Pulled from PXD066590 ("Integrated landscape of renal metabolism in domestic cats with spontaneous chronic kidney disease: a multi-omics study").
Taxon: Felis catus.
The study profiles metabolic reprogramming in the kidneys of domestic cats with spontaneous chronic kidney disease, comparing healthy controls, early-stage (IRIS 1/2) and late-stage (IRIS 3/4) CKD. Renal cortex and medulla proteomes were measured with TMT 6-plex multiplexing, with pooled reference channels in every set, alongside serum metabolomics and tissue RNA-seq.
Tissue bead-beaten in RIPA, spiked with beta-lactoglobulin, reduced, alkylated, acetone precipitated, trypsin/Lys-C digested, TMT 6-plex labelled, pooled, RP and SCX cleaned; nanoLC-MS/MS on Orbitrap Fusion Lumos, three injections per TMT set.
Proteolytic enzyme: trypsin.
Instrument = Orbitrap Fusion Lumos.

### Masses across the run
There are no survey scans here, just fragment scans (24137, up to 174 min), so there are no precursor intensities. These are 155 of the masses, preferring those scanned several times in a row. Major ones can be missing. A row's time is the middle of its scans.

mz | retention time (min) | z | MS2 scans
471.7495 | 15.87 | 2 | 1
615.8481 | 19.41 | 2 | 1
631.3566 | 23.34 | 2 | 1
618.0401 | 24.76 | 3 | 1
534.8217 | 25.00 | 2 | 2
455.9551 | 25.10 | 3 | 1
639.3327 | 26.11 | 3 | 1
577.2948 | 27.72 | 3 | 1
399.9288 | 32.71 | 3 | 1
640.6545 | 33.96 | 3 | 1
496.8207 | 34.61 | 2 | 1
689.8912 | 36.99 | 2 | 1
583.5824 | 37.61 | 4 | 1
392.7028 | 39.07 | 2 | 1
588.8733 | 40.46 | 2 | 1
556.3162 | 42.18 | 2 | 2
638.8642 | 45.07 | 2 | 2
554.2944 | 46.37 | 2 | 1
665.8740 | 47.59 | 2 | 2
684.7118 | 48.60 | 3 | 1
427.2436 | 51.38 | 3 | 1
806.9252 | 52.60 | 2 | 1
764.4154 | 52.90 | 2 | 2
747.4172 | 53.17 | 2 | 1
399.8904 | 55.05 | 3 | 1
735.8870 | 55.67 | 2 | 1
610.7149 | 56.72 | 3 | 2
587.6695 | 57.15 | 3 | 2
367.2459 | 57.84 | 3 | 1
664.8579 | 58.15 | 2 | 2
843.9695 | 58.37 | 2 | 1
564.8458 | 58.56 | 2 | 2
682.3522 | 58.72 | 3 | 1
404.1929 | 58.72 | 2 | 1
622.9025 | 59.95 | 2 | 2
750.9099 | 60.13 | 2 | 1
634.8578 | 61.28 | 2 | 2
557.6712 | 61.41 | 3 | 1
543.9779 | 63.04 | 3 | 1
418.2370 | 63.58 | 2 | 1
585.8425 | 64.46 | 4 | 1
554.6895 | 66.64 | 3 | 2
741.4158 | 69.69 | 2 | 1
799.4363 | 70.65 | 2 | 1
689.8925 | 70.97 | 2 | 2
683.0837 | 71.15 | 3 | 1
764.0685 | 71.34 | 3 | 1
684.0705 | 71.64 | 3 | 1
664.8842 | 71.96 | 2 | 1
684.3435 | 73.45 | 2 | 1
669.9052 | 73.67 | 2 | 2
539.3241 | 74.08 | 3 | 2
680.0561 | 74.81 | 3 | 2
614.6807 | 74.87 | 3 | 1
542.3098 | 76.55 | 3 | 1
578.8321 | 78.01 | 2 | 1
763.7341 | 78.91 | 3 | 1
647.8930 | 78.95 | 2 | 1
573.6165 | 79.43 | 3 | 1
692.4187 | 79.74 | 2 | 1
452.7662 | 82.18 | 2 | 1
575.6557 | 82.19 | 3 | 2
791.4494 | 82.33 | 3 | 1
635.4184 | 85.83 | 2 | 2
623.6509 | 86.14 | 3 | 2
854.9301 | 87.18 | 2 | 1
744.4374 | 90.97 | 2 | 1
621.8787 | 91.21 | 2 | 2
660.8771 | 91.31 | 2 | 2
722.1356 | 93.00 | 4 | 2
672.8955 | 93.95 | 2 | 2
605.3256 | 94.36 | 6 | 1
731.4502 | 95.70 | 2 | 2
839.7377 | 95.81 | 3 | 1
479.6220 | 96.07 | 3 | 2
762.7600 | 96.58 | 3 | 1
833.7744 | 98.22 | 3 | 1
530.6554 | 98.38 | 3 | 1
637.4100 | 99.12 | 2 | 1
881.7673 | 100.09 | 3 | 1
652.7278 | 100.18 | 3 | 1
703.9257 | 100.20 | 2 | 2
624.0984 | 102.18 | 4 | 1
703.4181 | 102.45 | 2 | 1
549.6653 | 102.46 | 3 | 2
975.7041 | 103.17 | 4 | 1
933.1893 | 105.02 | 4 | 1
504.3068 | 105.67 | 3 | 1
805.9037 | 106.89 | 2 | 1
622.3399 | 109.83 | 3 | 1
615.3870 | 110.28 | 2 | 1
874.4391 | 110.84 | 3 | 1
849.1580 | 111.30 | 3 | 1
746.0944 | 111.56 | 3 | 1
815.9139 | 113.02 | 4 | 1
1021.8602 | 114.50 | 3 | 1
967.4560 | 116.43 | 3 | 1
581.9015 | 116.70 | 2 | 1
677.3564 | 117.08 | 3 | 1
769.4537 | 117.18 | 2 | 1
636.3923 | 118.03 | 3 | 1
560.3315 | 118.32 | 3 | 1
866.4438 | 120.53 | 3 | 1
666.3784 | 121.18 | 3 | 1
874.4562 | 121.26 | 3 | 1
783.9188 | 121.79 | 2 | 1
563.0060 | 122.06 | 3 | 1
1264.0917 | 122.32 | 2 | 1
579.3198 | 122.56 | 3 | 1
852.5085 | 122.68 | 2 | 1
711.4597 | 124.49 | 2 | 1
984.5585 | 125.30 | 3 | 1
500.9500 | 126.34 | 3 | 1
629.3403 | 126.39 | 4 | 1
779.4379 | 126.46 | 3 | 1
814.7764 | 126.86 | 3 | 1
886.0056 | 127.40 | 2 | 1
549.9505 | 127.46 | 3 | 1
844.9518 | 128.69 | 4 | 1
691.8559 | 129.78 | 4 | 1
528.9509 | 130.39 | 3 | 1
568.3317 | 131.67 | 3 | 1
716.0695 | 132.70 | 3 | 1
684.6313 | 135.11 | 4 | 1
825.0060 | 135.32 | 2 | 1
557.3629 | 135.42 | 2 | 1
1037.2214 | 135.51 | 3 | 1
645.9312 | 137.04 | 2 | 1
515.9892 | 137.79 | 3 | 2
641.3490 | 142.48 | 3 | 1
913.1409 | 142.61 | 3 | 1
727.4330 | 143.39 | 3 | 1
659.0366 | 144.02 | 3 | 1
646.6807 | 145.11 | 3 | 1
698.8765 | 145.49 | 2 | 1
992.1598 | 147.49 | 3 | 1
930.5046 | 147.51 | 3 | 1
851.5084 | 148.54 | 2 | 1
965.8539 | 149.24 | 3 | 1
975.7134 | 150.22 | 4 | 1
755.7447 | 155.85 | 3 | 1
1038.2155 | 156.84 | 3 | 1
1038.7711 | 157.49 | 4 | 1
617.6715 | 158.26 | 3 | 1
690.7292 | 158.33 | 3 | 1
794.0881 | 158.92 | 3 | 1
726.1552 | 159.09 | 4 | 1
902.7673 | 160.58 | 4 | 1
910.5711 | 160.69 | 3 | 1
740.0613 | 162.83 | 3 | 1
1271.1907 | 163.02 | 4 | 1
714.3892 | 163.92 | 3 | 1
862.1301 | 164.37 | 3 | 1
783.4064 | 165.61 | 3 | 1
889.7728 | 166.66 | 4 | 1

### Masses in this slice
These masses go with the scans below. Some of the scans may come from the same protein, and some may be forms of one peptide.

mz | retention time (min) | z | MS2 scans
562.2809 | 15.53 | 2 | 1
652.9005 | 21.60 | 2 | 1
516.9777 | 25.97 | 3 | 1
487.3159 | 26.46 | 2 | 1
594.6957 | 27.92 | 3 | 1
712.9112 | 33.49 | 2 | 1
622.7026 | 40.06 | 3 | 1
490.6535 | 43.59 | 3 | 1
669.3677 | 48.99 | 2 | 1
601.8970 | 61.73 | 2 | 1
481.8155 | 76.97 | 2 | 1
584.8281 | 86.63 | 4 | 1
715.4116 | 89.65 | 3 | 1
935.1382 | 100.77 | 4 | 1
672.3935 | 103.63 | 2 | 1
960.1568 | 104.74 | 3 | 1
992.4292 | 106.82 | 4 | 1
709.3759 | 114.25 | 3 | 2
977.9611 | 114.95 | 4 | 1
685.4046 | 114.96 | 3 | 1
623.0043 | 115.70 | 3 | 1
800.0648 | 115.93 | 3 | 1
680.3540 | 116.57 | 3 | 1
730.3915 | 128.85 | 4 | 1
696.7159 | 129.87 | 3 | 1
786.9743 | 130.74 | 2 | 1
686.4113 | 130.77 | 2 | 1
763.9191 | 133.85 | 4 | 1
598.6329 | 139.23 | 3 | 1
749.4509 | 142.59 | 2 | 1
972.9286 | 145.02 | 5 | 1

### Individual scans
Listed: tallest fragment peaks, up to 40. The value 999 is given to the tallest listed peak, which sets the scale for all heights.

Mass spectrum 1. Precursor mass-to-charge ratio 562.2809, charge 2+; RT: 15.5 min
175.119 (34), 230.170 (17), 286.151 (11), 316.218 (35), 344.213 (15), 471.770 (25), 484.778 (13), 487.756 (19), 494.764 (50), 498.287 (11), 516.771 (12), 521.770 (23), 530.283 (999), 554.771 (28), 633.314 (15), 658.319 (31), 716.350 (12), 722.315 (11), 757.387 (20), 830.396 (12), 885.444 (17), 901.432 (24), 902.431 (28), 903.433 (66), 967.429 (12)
Match: (tmt)-NM(ox)AC(cam)VQR (90%)
Peak identities: 175.119 is y_1, 230.170 is whole tag, 286.151 is y_2-NH3, 316.218 is a_1, 344.213 is b_1, 498.287 is b_3-CH4SO, 530.283 is precursor-CH4SO 2+, 633.314 is y_5, 658.319 is b_4-CH4SO, 716.350 is y_6-CH4SO, 722.315 is b_4, 757.387 is b_5-CH4SO, 885.444 is b_6-CH4SO

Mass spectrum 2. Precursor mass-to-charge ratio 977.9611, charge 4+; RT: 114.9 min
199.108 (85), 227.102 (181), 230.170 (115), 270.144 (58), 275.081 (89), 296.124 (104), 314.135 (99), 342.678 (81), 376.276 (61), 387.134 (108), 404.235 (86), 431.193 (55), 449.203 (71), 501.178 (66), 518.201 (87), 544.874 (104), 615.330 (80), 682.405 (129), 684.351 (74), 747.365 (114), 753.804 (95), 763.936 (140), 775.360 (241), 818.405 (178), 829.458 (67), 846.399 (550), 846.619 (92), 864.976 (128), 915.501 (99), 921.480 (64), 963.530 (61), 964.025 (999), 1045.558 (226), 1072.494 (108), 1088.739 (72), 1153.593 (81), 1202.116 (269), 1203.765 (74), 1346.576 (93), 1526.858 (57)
Match: (tmt)-SSPNC(cam)APEC(cam)NC(cam)PESYPTAMYC(cam)DELK(tmt)LK(tmt) (99%)
Peak identities: 199.108 is int PT, 227.102 is int PE, 230.170 is whole tag, 270.144 is int PTA, 275.081 is int NC(cam), 296.124 is int PES-H2O, 314.135 is int PES, 376.276 is y_1, 387.134 is int PEC(cam), 404.235 is b_2, 449.203 is int SYPT, 501.178 is int PEC(cam)N, 544.874 is y_5 2+, 615.330 is b_4, 682.405 is y_7 2+, 747.365 is a_5, 763.936 is y_8 2+, 775.360 is b_5, 818.405 is a_6, 829.458 is y_9 2+, 846.399 is b_6, 846.619 is y_3, 864.976 is y_10 2+, 915.501 is y_11 2+, 964.025 is y_12 2+, 1045.558 is y_13 2+, 1072.494 is b_8, 1088.739 is y_5, 1153.593 is y_15 2+, 1202.116 is y_16 2+, 1203.765 is y_6, 1346.576 is b_10, 1526.858 is y_8

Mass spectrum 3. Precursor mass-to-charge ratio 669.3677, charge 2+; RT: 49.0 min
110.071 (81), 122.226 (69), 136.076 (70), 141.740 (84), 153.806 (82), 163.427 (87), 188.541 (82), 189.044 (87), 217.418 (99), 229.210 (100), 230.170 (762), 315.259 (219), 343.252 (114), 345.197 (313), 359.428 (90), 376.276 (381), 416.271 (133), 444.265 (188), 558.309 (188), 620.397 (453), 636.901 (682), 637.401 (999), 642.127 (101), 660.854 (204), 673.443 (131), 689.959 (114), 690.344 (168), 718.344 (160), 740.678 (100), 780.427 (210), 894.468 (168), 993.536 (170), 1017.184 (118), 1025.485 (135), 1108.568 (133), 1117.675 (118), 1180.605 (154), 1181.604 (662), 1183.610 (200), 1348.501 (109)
Match: (tmt)-DVNC(cam)PFK(tmt) (99%)
Peak identities: 230.170 is whole tag, 345.197 is b_1, 376.276 is y_1, 416.271 is a_2, 444.265 is b_2, 558.309 is b_3, 620.397 is y_3, 660.854 is precursor-NH3 2+, 690.344 is a_4, 718.344 is b_4, 780.427 is y_4, 894.468 is y_5, 993.536 is y_6

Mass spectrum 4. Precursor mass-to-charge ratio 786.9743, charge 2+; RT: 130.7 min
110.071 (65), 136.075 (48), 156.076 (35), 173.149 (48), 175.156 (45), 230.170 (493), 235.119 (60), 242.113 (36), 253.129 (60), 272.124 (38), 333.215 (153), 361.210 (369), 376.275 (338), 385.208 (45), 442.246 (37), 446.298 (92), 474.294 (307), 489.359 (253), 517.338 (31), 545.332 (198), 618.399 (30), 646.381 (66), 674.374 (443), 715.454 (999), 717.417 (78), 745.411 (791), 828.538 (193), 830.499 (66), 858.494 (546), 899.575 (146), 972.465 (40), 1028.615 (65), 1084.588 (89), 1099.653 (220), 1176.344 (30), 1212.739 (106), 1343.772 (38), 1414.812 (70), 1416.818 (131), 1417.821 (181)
Match: (tmt)-MIAEALPELK(tmt) (99%)
Peak identities: 230.170 is whole tag, 272.124 is int AEA, 333.215 is a_1, 361.210 is b_1, 376.275 is y_1, 385.208 is int IAEA, 446.298 is a_2, 474.294 is b_2, 489.359 is y_2, 517.338 is a_3, 545.332 is b_3, 618.399 is y_3, 646.381 is a_4, 674.374 is b_4, 715.454 is y_4, 717.417 is a_5, 745.411 is b_5, 828.538 is y_5, 830.499 is a_6, 858.494 is b_6, 899.575 is y_6, 1028.615 is y_7, 1084.588 is b_8, 1099.653 is y_8, 1212.739 is y_9

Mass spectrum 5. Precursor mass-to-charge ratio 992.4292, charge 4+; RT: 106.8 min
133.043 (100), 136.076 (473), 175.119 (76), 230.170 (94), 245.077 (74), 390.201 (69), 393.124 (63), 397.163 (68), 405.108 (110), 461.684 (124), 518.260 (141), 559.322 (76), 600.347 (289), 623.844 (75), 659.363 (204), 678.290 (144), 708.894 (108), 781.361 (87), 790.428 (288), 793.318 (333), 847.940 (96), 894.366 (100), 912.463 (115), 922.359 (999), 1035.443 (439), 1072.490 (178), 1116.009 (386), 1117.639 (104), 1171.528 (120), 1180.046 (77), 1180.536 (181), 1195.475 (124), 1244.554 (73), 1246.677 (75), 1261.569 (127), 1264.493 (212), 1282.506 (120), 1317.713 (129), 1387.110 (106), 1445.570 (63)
Match: (tmt)-C(cam)QC(cam)DELC(cam)SYYQSC(cam)C(cam)EDYVAEC(cam)K(tmt)PQVTR (99%)
Peak identities: 133.043 is immonium C(cam), 136.076 is immonium Y, 175.119 is y_1, 230.170 is whole tag, 245.077 is int DE, 390.201 is b_1, 405.108 is int C(cam)DE, 518.260 is b_2, 559.322 is y_7 2+, 600.347 is y_5, 623.844 is y_8 2+, 659.363 is y_9 2+, 678.290 is b_3, 708.894 is y_10 2+, 790.428 is y_11 2+, 793.318 is b_4, 847.940 is y_12 2+, 894.366 is a_5, 912.463 is y_13 2+, 922.359 is b_5, 1035.443 is b_6, 1072.490 is y_15 2+, 1116.009 is y_16 2+, 1117.639 is y_7, 1171.528 is y_17-NH3 2+, 1180.046 is y_17 2+, 1195.475 is b_7, 1246.677 is y_8, 1261.569 is y_18 2+, 1264.493 is b_8-H2O, 1282.506 is b_8, 1317.713 is y_9, 1445.570 is b_9

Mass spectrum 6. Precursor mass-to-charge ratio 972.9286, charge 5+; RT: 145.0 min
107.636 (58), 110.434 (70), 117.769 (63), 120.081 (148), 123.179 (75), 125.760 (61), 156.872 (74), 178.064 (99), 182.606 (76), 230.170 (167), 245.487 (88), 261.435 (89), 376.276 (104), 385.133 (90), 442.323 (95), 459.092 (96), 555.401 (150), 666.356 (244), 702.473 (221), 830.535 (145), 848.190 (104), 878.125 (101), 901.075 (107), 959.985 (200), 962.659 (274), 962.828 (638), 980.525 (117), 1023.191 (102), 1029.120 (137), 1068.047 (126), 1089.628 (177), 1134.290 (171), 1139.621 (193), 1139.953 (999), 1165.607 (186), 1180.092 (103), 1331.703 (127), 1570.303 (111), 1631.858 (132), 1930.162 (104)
Match: (tmt)-VLIFQEENEIPASVFVK(tmt)EPVSSPAEEK(tmt)EELADENK(tmt) (90%)
Peak identities: 120.081 is immonium F, 230.170 is whole tag, 376.276 is y_1, 442.323 is b_2, 555.401 is b_3, 702.473 is b_4, 830.535 is b_5, 980.525 is y_13 2+, 1139.621 is y_25 3+, 1165.607 is y_17 2+, 1331.703 is b_9

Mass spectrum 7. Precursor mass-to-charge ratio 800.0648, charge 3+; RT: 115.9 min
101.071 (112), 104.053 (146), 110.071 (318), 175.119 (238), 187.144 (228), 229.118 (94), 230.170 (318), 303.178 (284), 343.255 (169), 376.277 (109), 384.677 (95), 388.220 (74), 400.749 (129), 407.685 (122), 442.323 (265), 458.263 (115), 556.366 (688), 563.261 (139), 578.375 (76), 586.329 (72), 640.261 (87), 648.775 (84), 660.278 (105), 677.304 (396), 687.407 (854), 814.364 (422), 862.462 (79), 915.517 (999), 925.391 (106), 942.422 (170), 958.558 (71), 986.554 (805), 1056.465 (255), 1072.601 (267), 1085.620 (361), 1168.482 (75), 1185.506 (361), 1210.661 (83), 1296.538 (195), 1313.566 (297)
Match: (tmt)-LVNMLDAVQENQHNMEQR (99%)
Peak identities: 101.071 is immonium Q, 104.053 is immonium M, 110.071 is immonium H, 175.119 is y_1, 229.118 is int LD, 230.170 is whole tag, 303.178 is y_2, 343.255 is b_1, 407.685 is y_6 2+, 442.323 is b_2, 556.366 is b_3, 563.261 is y_4, 648.775 is y_10-NH3 2+, 660.278 is y_5-NH3, 677.304 is y_5, 687.407 is b_4, 814.364 is y_6, 915.517 is b_6, 925.391 is y_7-NH3, 942.422 is y_7, 958.558 is a_7, 986.554 is b_7, 1056.465 is y_8, 1085.620 is b_8, 1168.482 is y_9-NH3, 1185.506 is y_9, 1296.538 is y_10-NH3, 1313.566 is y_10

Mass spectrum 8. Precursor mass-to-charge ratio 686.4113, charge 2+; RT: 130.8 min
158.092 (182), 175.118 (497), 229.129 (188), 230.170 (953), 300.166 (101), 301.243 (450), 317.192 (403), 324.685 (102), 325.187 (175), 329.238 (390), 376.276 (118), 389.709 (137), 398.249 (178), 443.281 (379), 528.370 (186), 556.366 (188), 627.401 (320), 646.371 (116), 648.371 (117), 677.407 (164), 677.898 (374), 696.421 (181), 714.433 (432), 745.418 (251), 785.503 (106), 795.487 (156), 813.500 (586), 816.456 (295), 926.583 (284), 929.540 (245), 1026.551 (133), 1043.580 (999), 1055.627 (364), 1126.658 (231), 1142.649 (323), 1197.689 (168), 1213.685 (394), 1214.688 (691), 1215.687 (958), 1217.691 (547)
Match: (tmt)-VNLASVLEAAR (99%)
Peak identities: 158.092 is y_1-NH3, 175.118 is y_1, 229.129 is y_2-NH3, 230.170 is whole tag, 300.166 is y_3-NH3, 301.243 is a_1, 317.192 is y_3, 329.238 is b_1, 443.281 is b_2, 528.370 is a_3, 556.366 is b_3, 627.401 is b_4, 677.407 is precursor-H2O 2+, 677.898 is precursor-NH3 2+, 696.421 is b_5-H2O, 714.433 is b_5, 745.418 is y_7, 785.503 is a_6, 795.487 is b_6-H2O, 813.500 is b_6, 816.456 is y_8, 926.583 is b_7, 929.540 is y_9, 1026.551 is y_10-NH3, 1043.580 is y_10, 1055.627 is b_8, 1126.658 is b_9

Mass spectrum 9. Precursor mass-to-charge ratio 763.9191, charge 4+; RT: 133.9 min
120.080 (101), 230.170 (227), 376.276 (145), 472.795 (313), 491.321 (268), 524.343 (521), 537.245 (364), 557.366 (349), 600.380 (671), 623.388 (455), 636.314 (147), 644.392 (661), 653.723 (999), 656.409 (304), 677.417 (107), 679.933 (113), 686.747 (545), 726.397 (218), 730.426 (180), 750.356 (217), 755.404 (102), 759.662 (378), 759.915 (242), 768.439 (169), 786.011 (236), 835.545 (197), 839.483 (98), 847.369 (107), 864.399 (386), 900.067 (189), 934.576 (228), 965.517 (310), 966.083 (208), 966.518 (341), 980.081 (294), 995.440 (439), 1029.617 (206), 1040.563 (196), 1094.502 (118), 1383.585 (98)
Match: (tmt)-K(tmt)LEDGK(tmt)LVVEC(cam)VMNNVTC(cam)TR (99%)
Peak identities: 230.170 is whole tag, 472.795 is b_4 2+, 491.321 is b_7 3+, 524.343 is b_8 3+, 537.245 is y_4, 557.366 is b_9 3+, 600.380 is b_10 3+, 636.314 is y_5, 653.723 is b_11 3+, 679.933 is b_6 2+, 686.747 is b_12 3+, 730.426 is b_13 3+, 750.356 is y_6, 759.662 is precursor-NH3 4+, 759.915 is precursor-NH3 4+ isotope, 768.439 is b_14 3+, 786.011 is b_8 2+, 835.545 is b_9 2+, 839.483 is b_16 3+, 847.369 is y_7-NH3, 864.399 is y_7, 900.067 is b_10 2+, 980.081 is b_11 2+, 995.440 is y_8, 1029.617 is b_12 2+, 1094.502 is y_9, 1383.585 is y_11

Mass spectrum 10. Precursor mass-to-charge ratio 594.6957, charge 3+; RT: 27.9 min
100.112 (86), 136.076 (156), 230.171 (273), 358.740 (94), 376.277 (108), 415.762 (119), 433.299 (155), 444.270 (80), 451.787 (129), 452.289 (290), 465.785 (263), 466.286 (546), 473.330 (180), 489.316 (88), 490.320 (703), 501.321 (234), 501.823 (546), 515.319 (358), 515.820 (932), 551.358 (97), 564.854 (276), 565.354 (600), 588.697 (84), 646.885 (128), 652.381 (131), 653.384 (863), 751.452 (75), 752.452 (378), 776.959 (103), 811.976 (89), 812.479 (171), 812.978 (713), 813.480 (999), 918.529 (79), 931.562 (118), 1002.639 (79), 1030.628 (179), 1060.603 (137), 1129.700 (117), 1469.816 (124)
Match: (tmt)-K(tmt)EGGTVVYGGK(tmt) (99%)
Peak identities: 136.076 is immonium Y, 230.171 is whole tag, 358.740 is b_2 2+, 376.277 is y_1, 415.762 is b_4 2+, 433.299 is y_2, 466.286 is b_5 2+, 490.320 is y_3, 515.820 is b_6 2+, 565.354 is b_7 2+, 588.697 is precursor-H2O 3+, 646.885 is b_8 2+, 653.384 is y_4, 752.452 is y_5, 931.562 is b_5, 1002.639 is a_6, 1030.628 is b_6, 1129.700 is b_7

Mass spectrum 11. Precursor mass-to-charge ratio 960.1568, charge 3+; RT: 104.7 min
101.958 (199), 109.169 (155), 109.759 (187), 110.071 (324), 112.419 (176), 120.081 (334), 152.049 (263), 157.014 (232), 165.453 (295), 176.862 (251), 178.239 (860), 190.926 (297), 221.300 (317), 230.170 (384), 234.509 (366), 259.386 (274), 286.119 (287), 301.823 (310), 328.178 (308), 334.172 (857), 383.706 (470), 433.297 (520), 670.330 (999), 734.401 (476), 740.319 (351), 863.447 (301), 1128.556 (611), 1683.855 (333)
Match: (tmt)-TQTVC(cam)TFTNGALVQHQEWDGK(tmt) (60%); alternatively other (40%)
Peak identities: 110.071 is immonium H, 120.081 is immonium F, 230.170 is whole tag, 433.297 is y_2, 734.401 is y_4, 863.447 is y_5, 1128.556 is y_7

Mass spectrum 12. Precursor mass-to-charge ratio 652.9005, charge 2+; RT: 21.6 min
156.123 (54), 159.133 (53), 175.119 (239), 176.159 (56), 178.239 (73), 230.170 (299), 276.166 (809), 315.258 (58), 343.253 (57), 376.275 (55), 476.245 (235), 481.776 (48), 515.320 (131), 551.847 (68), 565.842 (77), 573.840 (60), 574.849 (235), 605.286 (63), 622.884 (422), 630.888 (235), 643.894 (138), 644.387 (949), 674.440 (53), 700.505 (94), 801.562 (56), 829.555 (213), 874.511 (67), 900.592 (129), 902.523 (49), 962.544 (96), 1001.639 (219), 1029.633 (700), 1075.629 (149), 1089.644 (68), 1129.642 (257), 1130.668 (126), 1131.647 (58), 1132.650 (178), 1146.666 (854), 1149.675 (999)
Match: (tmt)-LK(tmt)EAETR (99%)
Peak identities: 175.119 is y_1, 230.170 is whole tag, 276.166 is y_2, 315.258 is a_1, 343.253 is b_1, 476.245 is y_4, 481.776 is y_6 2+, 515.320 is b_5 2+, 565.842 is b_6 2+, 605.286 is y_5, 643.894 is precursor-H2O 2+, 644.387 is precursor-NH3 2+, 700.505 is b_2, 801.562 is a_3, 829.555 is b_3, 900.592 is b_4, 962.544 is y_6, 1001.639 is a_5, 1029.633 is b_5, 1130.668 is b_6

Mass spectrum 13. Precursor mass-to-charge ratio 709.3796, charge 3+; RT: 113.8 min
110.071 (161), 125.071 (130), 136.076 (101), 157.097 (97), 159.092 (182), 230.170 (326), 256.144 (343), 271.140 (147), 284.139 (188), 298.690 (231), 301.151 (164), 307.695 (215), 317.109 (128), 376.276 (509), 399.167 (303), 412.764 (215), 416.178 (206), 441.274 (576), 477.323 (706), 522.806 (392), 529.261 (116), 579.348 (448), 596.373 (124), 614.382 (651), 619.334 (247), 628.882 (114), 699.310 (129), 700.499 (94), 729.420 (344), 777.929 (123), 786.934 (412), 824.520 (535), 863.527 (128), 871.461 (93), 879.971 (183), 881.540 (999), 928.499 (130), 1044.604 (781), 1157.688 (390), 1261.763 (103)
Match: VGNPWDSNVLYGPLHTK(tmt) (99%)
Peak identities: 110.071 is immonium H, 136.076 is immonium Y, 157.097 is b_2, 159.092 is immonium W, 230.170 is whole tag, 256.144 is int PW-CO, 271.140 is b_3, 284.139 is int PW, 298.690 is y_3-H2O 2+, 301.151 is int SNV, 307.695 is y_3 2+, 317.109 is int DSN, 376.276 is y_1, 399.167 is int PWD, 412.764 is y_5 2+, 416.178 is int DSNV, 441.274 is y_6 2+, 477.323 is y_2, 522.806 is y_7 2+, 579.348 is y_8 2+, 596.373 is y_3-H2O, 614.382 is y_3, 619.334 is y_14 3+, 628.882 is y_9 2+, 699.310 is int PWDSNV, 729.420 is y_11 2+, 777.929 is y_12-H2O 2+, 786.934 is y_12 2+, 824.520 is y_5, 863.527 is y_6-H2O, 871.461 is y_13-NH3 2+, 879.971 is y_13 2+, 881.540 is y_6, 928.499 is y_14 2+, 1044.604 is y_7, 1157.688 is y_8

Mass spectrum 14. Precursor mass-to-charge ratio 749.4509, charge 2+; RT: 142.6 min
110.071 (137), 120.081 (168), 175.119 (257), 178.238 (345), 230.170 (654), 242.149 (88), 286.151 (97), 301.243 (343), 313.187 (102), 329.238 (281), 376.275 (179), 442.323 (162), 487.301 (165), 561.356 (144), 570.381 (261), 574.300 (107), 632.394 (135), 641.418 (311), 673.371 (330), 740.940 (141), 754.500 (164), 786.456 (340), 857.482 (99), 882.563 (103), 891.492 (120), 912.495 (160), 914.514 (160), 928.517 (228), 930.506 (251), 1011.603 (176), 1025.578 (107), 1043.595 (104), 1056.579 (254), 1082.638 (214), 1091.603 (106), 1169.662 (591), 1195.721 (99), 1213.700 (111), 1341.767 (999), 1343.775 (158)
Match: (tmt)-VIQALQEALQR (99%)
Peak identities: 175.119 is y_1, 230.170 is whole tag, 242.149 is int IQ, 286.151 is y_2-NH3, 301.243 is a_1, 313.187 is int IQA, 329.238 is b_1, 442.323 is b_2, 487.301 is y_4, 570.381 is b_3, 641.418 is b_4, 740.940 is precursor-NH3 2+, 754.500 is b_5, 857.482 is y_7, 882.563 is b_6, 928.517 is y_8, 1011.603 is b_7, 1056.579 is y_9, 1082.638 is b_8, 1169.662 is y_10, 1195.721 is b_9

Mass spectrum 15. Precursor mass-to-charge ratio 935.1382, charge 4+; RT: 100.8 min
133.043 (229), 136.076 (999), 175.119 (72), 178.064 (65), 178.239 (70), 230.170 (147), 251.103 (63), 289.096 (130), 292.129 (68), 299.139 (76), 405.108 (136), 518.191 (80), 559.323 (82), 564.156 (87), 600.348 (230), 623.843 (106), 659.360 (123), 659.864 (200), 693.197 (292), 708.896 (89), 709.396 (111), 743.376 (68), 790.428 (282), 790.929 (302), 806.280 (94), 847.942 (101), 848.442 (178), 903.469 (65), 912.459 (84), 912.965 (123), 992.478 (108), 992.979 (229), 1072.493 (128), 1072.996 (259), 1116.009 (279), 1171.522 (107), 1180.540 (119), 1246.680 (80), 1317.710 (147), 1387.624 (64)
Against scan 5, the neutral mass is about 229.16 Da lighter. Recurring here: scan 5's y_9, y_9 2+, y_10 2+, y_11 2+, y_12 2+, y_13 2+, y_15 2+ and y_16 2+. Moved by the same mass: that scan's b_2 to 289.096, b_4 to 564.156, b_5 to 693.197, b_6 to 806.280.
Match: C(cam)QC(cam)DELC(cam)SYYQSC(cam)C(cam)EDYVAEC(cam)K(tmt)PQVTR (99%)
Peak identities: 133.043 is a_1, 136.076 is immonium Y, 175.119 is y_1, 230.170 is whole tag, 251.103 is int SY, 289.096 is b_2, 292.129 is int YQ, 405.108 is int C(cam)DE, 518.191 is int C(cam)DEL, 559.323 is y_7 2+, 564.156 is b_4, 600.348 is y_5, 623.843 is y_8 2+, 659.360 is y_9 2+, 693.197 is b_5, 708.896 is y_10 2+, 709.396 is y_10 2+ isotope, 790.428 is y_11 2+, 790.929 is y_11 2+ isotope, 806.280 is b_6, 847.942 is y_12 2+, 848.442 is y_12 2+ isotope, 912.459 is y_13 2+, 912.965 is y_13 2+ isotope, 992.478 is y_14 2+, 992.979 is y_14 2+ isotope, 1072.493 is y_15 2+, 1072.996 is y_15 2+ isotope, 1116.009 is y_16 2+, 1171.522 is y_17-NH3 2+, 1246.680 is y_8, 1317.710 is y_9

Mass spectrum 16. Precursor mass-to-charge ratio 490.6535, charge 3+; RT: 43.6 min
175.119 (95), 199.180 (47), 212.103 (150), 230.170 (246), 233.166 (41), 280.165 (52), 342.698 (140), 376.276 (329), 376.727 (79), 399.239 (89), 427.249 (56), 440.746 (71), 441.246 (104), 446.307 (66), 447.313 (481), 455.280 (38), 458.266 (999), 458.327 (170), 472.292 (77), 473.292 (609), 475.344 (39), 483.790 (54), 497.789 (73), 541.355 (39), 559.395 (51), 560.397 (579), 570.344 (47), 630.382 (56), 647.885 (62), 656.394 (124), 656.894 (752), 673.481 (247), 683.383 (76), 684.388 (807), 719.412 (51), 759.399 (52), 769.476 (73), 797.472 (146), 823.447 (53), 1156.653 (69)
Match: K(tmt)DPNIIIAK(tmt) (95%)
Peak identities: 212.103 is int PN, 230.170 is whole tag, 342.698 is b_4 2+, 376.276 is y_1, 399.239 is b_5 2+, 447.313 is y_2, 455.280 is b_2-H2O, 473.292 is b_2, 560.397 is y_3, 570.344 is b_3, 656.394 is a_4, 673.481 is y_4, 684.388 is b_4, 769.476 is a_5, 797.472 is b_5

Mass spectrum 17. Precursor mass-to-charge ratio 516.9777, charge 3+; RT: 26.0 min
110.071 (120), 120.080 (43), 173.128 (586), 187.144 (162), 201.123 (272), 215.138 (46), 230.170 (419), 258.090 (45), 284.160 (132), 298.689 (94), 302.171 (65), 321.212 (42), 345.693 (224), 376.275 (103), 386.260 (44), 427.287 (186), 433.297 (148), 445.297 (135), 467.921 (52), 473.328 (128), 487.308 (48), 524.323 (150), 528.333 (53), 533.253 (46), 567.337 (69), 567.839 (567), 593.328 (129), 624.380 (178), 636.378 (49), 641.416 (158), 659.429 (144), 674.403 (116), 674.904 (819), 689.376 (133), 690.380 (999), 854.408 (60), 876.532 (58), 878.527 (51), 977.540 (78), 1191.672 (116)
Match: TVTISK(tmt)PC(cam)GK(tmt) (99%)
Peak identities: 173.128 is a_2, 187.144 is int TI-CO, 201.123 is b_2, 215.138 is int TI, 230.170 is whole tag, 258.090 is int PC(cam), 284.160 is b_3-H2O, 302.171 is b_3, 345.693 is y_4 2+, 376.275 is y_1, 427.287 is int SK(tmt)-H2O, 433.297 is y_2, 445.297 is int SK(tmt), 524.323 is y_5 2+, 567.839 is y_6 2+, 593.328 is y_3, 624.380 is y_7 2+, 659.429 is int TISK(tmt), 674.904 is y_8 2+, 690.380 is y_4

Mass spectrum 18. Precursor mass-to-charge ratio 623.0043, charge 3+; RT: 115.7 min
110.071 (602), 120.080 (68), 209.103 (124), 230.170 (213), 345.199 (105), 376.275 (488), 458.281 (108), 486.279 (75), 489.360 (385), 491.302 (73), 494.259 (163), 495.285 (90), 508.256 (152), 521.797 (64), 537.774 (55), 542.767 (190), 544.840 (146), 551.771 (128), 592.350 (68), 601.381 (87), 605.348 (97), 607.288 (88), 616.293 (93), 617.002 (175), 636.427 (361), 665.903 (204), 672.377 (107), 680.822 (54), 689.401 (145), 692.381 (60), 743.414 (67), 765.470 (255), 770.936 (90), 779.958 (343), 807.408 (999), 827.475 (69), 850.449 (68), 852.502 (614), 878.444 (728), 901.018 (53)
Match: (tmt)-DLFSDAHSEFLK(tmt) (99%)
Peak identities: 110.071 is immonium H, 120.080 is immonium F, 209.103 is int AH, 230.170 is whole tag, 345.199 is b_1, 376.275 is y_1, 458.281 is b_2, 486.279 is y_6-H2O 2+, 489.360 is y_2, 495.285 is y_6 2+, 508.256 is b_7 2+, 521.797 is y_7-H2O 2+, 542.767 is b_8-H2O 2+, 551.771 is b_8 2+, 605.348 is b_3, 607.288 is b_9-H2O 2+, 616.293 is b_9 2+, 617.002 is precursor-H2O 3+, 636.427 is y_3, 680.822 is b_10-H2O 2+, 692.381 is b_4, 765.470 is y_4, 807.408 is b_5, 850.449 is a_6, 852.502 is y_5, 878.444 is b_6

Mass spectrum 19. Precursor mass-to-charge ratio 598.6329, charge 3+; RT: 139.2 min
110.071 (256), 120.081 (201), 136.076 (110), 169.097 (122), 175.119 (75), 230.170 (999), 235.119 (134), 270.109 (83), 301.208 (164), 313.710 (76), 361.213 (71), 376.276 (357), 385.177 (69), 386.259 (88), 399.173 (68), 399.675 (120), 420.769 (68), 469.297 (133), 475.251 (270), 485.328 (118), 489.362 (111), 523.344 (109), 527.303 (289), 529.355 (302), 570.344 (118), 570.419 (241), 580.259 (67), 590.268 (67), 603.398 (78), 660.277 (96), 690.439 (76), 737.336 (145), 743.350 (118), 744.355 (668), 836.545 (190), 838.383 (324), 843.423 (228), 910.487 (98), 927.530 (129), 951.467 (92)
Match: (tmt)-MNPGDVITFDNWR (99%)
Peak identities: 120.081 is immonium F, 175.119 is y_1, 230.170 is whole tag, 270.109 is int PGD, 361.213 is b_1, 475.251 is b_2, 590.268 is y_4, 737.336 is y_5, 744.355 is b_5, 838.383 is y_6, 843.423 is b_6, 951.467 is y_7

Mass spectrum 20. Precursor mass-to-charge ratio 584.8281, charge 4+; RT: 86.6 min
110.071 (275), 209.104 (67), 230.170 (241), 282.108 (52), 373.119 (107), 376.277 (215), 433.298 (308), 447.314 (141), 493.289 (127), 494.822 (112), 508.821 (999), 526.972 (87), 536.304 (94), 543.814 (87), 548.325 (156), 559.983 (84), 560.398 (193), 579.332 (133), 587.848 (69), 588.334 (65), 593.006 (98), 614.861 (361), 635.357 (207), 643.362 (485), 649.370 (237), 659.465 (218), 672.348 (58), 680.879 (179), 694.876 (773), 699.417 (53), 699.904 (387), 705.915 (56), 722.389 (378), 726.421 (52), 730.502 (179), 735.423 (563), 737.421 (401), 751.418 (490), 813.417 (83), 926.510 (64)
Match: (tmt)-VGAMAK(tmt)PDC(cam)IISSDGK(tmt) (99%)
Peak identities: 230.170 is whole tag, 373.119 is int PDC(cam), 376.277 is y_1, 433.298 is y_2, 508.821 is b_6 2+, 548.325 is y_3, 559.983 is y_11 3+, 588.334 is b_4, 614.861 is b_8 2+, 635.357 is y_4, 694.876 is b_9 2+, 722.389 is y_5, 751.418 is b_10 2+

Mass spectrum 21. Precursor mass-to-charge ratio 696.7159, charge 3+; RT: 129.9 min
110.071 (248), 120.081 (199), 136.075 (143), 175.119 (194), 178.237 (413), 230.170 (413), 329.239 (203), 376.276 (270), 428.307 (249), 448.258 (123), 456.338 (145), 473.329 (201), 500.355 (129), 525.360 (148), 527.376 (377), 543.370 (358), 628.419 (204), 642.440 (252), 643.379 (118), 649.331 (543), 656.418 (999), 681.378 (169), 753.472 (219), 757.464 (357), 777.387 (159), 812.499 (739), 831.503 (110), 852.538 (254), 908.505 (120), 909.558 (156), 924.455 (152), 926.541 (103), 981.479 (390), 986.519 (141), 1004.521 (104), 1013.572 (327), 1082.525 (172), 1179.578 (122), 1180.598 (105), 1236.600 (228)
Match: (tmt)-VVVEPVGPTGFQPETFR (99%)
Peak identities: 120.081 is immonium F, 175.119 is y_1, 230.170 is whole tag, 329.239 is b_1, 428.307 is b_2, 527.376 is b_3, 628.419 is a_4, 649.331 is y_5, 656.418 is b_4, 753.472 is b_5, 777.387 is y_6, 852.538 is b_6, 909.558 is b_7, 924.455 is y_7, 981.479 is y_8, 1082.525 is y_9, 1179.578 is y_10, 1236.600 is y_11

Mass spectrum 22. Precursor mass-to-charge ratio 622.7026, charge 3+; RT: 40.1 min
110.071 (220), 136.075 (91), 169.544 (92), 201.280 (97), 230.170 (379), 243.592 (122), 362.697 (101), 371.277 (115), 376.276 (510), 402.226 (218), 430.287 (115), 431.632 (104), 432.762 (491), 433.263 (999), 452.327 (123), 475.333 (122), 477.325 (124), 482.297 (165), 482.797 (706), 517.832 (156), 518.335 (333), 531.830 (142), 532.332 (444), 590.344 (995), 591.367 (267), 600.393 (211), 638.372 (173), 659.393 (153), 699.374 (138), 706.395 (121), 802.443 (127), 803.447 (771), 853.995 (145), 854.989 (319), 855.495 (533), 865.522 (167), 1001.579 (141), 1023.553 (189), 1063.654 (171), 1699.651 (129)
Match: (tmt)-YK(tmt)DVVPDNTK(tmt) (99%)
Peak identities: 136.075 is immonium Y, 230.170 is whole tag, 376.276 is y_1, 402.226 is y_5 2+, 433.263 is b_3 2+, 477.325 is y_2, 482.797 is b_4 2+, 532.332 is b_5 2+, 591.367 is y_3, 638.372 is b_7 2+, 706.395 is y_4, 803.447 is y_5, 865.522 is b_3, 1001.579 is y_7, 1063.654 is b_5

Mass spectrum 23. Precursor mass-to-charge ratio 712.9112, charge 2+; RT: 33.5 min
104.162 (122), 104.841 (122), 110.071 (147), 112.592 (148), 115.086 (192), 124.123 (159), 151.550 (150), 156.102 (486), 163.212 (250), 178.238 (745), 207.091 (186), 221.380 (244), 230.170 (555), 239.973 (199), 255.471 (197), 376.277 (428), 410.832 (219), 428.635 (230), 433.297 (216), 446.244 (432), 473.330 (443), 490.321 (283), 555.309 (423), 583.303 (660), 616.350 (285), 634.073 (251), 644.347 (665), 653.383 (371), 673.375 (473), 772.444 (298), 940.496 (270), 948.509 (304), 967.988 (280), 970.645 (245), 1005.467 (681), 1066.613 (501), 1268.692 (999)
Against scan 10, the neutral mass is about 357.26 Da lighter. Shared peaks include scan 10's y_1, y_2, y_3 and y_4. Shifted by that mass: that scan's b_6 to 673.375 (b_5 here), b_7 to 772.444 (b_6 here).
Match: (tmt)-EGGTVVYGGK(tmt) (99%)
Peak identities: 230.170 is whole tag, 376.277 is y_1, 433.297 is y_2, 490.321 is y_3, 653.383 is y_4, 673.375 is b_5, 772.444 is b_6, 1066.613 is y_9

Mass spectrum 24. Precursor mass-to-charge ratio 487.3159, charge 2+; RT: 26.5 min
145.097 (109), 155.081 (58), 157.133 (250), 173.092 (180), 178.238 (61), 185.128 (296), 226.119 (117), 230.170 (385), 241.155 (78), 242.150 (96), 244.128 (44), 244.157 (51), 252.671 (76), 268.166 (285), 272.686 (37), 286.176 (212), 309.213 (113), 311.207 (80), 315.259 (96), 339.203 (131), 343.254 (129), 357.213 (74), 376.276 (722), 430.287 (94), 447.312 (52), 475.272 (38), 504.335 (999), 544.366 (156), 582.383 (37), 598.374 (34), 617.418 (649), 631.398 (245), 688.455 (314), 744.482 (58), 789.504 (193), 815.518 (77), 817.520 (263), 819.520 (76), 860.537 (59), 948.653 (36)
Match: LATALQK(tmt) (99%)
Peak identities: 145.097 is int AT-CO, 155.081 is int AT-H2O, 157.133 is a_2, 173.092 is int AT, 185.128 is b_2, 226.119 is int ATA-H2O, 230.170 is whole tag, 242.150 is int LQ, 244.128 is int ATA, 268.166 is b_3-H2O, 286.176 is b_3, 339.203 is b_4-H2O, 357.213 is b_4, 376.276 is y_1, 504.335 is y_2, 617.418 is y_3, 688.455 is y_4, 789.504 is y_5, 860.537 is y_6

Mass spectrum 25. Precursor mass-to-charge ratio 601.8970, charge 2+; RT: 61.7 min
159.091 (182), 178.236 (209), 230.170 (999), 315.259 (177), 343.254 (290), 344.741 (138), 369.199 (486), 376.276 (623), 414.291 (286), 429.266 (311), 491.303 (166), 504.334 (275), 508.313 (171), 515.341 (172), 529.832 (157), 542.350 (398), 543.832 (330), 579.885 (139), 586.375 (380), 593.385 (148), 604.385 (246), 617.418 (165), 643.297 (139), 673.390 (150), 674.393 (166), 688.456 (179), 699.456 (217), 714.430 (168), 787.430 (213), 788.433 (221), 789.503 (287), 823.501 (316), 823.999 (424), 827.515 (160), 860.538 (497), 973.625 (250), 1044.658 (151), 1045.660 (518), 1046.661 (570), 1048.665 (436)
Compared with scan 24, the neutral mass is about 229.16 Da heavier. Shared peaks include that scan's y_1, y_2, y_3, y_4, y_5 and y_6. Shifted by that mass: scan 24's b_2 to 414.291, b_3 to 515.341, b_4 to 586.375.
Match: (tmt)-LATALQK(tmt) (99%)
Peak identities: 230.170 is whole tag, 315.259 is a_1, 343.254 is b_1, 376.276 is y_1, 414.291 is b_2, 504.334 is y_2, 515.341 is b_3, 586.375 is b_4, 593.385 is precursor-NH3 2+, 617.418 is y_3, 688.456 is y_4, 699.456 is b_5, 789.503 is y_5, 827.515 is b_6, 860.538 is y_6

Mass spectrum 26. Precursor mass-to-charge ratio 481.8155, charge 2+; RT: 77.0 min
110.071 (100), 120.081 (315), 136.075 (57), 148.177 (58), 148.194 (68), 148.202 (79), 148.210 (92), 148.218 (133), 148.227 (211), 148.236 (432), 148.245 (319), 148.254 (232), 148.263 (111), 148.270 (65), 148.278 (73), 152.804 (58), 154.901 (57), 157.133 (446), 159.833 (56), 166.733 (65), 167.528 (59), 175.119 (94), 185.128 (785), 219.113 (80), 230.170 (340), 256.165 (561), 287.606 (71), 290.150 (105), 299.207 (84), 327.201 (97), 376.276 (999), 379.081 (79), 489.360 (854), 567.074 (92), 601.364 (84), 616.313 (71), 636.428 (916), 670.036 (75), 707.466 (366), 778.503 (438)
Match: ALAAFLK(tmt) (98%)
Peak identities: 120.081 is immonium F, 157.133 is a_2, 185.128 is b_2, 219.113 is int AF, 230.170 is whole tag, 256.165 is b_3, 290.150 is int AAF, 299.207 is a_4, 327.201 is b_4, 376.276 is y_1, 489.360 is y_2, 636.428 is y_3, 707.466 is y_4, 778.503 is y_5

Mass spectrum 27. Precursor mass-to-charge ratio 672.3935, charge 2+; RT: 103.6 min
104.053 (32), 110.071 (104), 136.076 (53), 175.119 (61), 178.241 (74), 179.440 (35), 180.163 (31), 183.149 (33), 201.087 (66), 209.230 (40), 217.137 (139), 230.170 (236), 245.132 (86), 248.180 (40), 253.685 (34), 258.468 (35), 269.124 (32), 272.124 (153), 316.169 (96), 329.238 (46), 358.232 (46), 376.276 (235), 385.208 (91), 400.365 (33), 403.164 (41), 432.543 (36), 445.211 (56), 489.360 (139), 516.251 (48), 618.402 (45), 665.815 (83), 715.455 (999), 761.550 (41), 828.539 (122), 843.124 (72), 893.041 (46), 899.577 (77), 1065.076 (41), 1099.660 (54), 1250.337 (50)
Compared with scan 4, the neutral mass is about 229.16 Da lighter. Shared peaks include that scan's y_1, y_2, y_3, y_4, y_5, y_6 and y_8. Shifted by that mass: that scan's b_2 to 245.132, b_3 to 316.169, b_4 to 445.211, b_5 to 516.251.
Match: MIAEALPELK(tmt) (99%)
Peak identities: 104.053 is immonium M, 201.087 is int AE, 217.137 is a_2, 230.170 is whole tag, 245.132 is b_2, 272.124 is int AEA, 316.169 is b_3, 376.276 is y_1, 385.208 is int IAEA, 445.211 is b_4, 489.360 is y_2, 516.251 is b_5, 618.402 is y_3, 715.455 is y_4, 828.539 is y_5, 899.577 is y_6, 1099.660 is y_8

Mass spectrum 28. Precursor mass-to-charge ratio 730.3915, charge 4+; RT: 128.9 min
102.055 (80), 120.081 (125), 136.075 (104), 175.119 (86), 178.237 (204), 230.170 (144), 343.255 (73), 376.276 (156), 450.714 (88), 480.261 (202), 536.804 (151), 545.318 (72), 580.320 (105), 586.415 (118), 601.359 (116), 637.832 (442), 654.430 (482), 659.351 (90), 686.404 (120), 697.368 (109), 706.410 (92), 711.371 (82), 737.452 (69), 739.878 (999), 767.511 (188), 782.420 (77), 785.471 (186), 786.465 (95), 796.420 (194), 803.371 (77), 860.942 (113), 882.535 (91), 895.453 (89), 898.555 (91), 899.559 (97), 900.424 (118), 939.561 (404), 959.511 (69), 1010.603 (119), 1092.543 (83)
Match: K(tmt)TFSHELSDFGLESTAGDIPVVAIR (60%); alternatively (tmt)-KTFSHELSDFGLESTAGDIPVVAIR (40%)
Same sequence; the site is what is uncertain.
Peak identities (top candidate): 102.055 is immonium E, 120.081 is immonium F, 175.119 is y_1, 230.170 is whole tag, 480.261 is b_6 2+, 536.804 is b_7 2+, 580.320 is b_8 2+, 637.832 is b_9 2+, 654.430 is y_6, 711.371 is b_10 2+, 739.878 is b_11 2+, 767.511 is y_7, 796.420 is b_12 2+, 860.942 is b_13 2+, 882.535 is y_8, 895.453 is b_14-H2O 2+, 939.561 is y_9, 959.511 is b_6, 1010.603 is y_10

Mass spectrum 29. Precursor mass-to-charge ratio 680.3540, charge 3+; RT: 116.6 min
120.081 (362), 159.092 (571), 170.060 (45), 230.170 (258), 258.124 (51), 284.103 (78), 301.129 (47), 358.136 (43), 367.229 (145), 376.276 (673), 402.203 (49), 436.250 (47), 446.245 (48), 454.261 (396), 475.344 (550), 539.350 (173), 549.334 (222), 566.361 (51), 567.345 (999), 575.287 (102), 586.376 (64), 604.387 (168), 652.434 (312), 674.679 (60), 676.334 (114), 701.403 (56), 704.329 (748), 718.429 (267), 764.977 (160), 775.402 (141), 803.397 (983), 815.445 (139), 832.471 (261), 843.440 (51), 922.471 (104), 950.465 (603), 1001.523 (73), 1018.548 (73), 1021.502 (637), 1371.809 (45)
Match: (tmt)-SEEEVFAWNNEVK(tmt) (99%)
Peak identities: 120.081 is immonium F, 159.092 is immonium W, 230.170 is whole tag, 258.124 is int AW, 301.129 is int WN, 358.136 is int NNE, 376.276 is y_1, 446.245 is b_2, 475.344 is y_2, 575.287 is b_3, 586.376 is y_3-H2O, 604.387 is y_3, 674.679 is precursor-NH3 3+, 676.334 is a_4, 701.403 is y_4-NH3, 704.329 is b_4, 718.429 is y_4, 775.402 is a_5, 803.397 is b_5, 815.445 is y_5-NH3, 832.471 is y_5, 922.471 is a_6, 950.465 is b_6, 1001.523 is y_6-NH3, 1018.548 is y_6, 1021.502 is b_7

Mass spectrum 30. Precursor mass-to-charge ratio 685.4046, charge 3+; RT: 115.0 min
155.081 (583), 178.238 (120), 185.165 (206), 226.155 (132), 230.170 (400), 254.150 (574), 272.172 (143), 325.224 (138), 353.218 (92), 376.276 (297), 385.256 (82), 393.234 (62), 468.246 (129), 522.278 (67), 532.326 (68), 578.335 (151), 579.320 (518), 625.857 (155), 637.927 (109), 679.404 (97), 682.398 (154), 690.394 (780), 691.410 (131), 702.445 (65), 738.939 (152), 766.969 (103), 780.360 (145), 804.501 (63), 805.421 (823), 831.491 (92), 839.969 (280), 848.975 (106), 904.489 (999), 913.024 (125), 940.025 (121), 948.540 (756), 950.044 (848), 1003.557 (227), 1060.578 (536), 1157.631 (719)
Match: (tmt)-YEEEIK(tmt)LLSDK(tmt) (99%)
Peak identities: 230.170 is whole tag, 376.276 is y_1, 393.234 is b_1, 522.278 is b_2, 578.335 is y_3, 625.857 is b_6 2+, 637.927 is y_7 2+, 679.404 is precursor-H2O 3+, 682.398 is b_7 2+, 702.445 is y_8 2+, 738.939 is b_8 2+, 766.969 is y_9 2+, 780.360 is b_4, 804.501 is y_5, 831.491 is y_10 2+, 839.969 is b_10 2+

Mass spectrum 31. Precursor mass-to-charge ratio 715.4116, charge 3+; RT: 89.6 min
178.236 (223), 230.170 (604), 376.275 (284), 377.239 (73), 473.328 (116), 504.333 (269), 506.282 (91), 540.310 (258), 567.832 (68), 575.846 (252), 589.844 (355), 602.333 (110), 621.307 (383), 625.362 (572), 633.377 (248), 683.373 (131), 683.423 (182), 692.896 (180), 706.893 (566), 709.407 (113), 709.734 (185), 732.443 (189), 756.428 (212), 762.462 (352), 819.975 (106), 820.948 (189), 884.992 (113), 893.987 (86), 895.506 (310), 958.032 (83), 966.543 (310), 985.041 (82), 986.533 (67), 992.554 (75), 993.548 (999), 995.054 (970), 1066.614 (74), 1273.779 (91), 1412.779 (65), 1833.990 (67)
Match: (tmt)-FEDK(tmt)TVAYVEQK(tmt) (99%)
Peak identities: 230.170 is whole tag, 376.275 is y_1, 377.239 is b_1, 504.333 is y_2, 506.282 is b_2, 540.310 is b_5 2+, 589.844 is b_6 2+, 602.333 is int EDK(tmt), 621.307 is b_3, 625.362 is b_7 2+, 633.377 is y_3, 706.893 is b_8 2+, 709.407 is precursor-H2O 3+, 709.734 is precursor-NH3 3+, 732.443 is y_4, 756.428 is b_9 2+, 762.462 is y_9 2+, 819.975 is y_10 2+, 820.948 is b_10 2+, 895.506 is y_5, 966.543 is y_6, 1412.779 is b_8

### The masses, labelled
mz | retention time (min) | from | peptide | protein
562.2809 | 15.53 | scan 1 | (tmt)-NM(ox)AC(cam)VQR | TAGLN2
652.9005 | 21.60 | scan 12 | (tmt)-LK(tmt)EAETR | TPM4
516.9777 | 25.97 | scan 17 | TVTISK(tmt)PC(cam)GK(tmt) | PTN
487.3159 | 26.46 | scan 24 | LATALQK(tmt) | TPM4
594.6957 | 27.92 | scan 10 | (tmt)-K(tmt)EGGTVVYGGK(tmt) | ALDH7A1
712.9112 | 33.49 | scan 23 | (tmt)-EGGTVVYGGK(tmt) | ALDH7A1
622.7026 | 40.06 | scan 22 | (tmt)-YK(tmt)DVVPDNTK(tmt) | RTRAF
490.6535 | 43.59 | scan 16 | K(tmt)DPNIIIAK(tmt) | PDIA3
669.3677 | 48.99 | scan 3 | (tmt)-DVNC(cam)PFK(tmt) | RTRAF
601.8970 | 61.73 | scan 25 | (tmt)-LATALQK(tmt) | TPM4
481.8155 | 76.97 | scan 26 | ALAAFLK(tmt) | JPT2
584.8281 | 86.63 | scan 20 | (tmt)-VGAMAK(tmt)PDC(cam)IISSDGK(tmt) | Fatty acid binding protein 5 (A0ABI7W789)
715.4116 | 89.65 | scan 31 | (tmt)-FEDK(tmt)TVAYVEQK(tmt) | PDIA3
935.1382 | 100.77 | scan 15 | C(cam)QC(cam)DELC(cam)SYYQSC(cam)C(cam)EDYVAEC(cam)K(tmt)PQVTR | VTN
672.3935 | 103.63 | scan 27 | MIAEALPELK(tmt) | MDH2
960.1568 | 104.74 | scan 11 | (tmt)-TQTVC(cam)TFTNGALVQHQEWDGK(tmt) (uncertain) | Fatty acid binding protein 5 (A0ABI7W789), if the peptide is right
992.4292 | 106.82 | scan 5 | (tmt)-C(cam)QC(cam)DELC(cam)SYYQSC(cam)C(cam)EDYVAEC(cam)K(tmt)PQVTR | VTN
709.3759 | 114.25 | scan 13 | VGNPWDSNVLYGPLHTK(tmt) | ALDH7A1
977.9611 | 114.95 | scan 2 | (tmt)-SSPNC(cam)APEC(cam)NC(cam)PESYPTAMYC(cam)DELK(tmt)LK(tmt) | LUM
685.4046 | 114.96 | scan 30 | (tmt)-YEEEIK(tmt)LLSDK(tmt) | TPM4
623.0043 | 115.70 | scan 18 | (tmt)-DLFSDAHSEFLK(tmt) | PDIA3
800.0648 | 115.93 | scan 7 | (tmt)-LVNMLDAVQENQHNMEQR | CAVIN2
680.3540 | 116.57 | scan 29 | (tmt)-SEEEVFAWNNEVK(tmt) | ALDH7A1
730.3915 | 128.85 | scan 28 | K(tmt)TFSHELSDFGLESTAGDIPVVAIR (site uncertain) | PDIA3
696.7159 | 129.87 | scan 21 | (tmt)-VVVEPVGPTGFQPETFR | MRPL37
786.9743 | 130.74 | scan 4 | (tmt)-MIAEALPELK(tmt) | MDH2
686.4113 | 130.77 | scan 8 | (tmt)-VNLASVLEAAR | PRXL2A
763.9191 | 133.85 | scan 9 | (tmt)-K(tmt)LEDGK(tmt)LVVEC(cam)VMNNVTC(cam)TR | Fatty acid binding protein 5 (A0ABI7W789)
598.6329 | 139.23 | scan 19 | (tmt)-MNPGDVITFDNWR | BBOX1
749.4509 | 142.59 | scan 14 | (tmt)-VIQALQEALQR | AGXT
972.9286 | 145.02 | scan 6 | (tmt)-VLIFQEENEIPASVFVK(tmt)EPVSSPAEEK(tmt)EELADENK(tmt) | CAVIN2

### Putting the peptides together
- Scans 3 and 22: 2 peptides of RNA transcription, translation and transport factor protein (RTRAF, A0ABI7WF16). These scans cover residues 60-66 and 93-102 of its 238 residues.
- Scans 6 and 7: 2 peptides of Caveolae associated protein 2 (CAVIN2, A0ABI7XUL2). These scans cover residues 65-82 and 157-191 of its 425 residues.
- Scans 9 and 20: 2 peptides of Fatty acid binding protein 5 (A0ABI7W789). These scans cover residues 230-245 and 305-324 of its 330 residues. Scan 11 may belong here too.
- Scans 10, 13, 23 and 29: 4 peptides of aldehyde dehydrogenase (NAD(+)) (ALDH7A1, A0ABI7ZXA3). These scans cover residues 434-450, 465-475 and 515-527 of its 614 residues.
- Scans 12, 24, 25 and 30: 3 peptides of Tropomyosin 4 (TPM4, A0ABI7YWZ5). These scans cover residues 70-76 and 185-202 of its 248 residues.
- Scans 16, 18, 28 and 31: 4 peptides of Protein disulfide-isomerase (PDIA3, A0ABI8ACP4). These scans cover residues 162-173, 215-226, 305-329 and 425-433 of its 505 residues.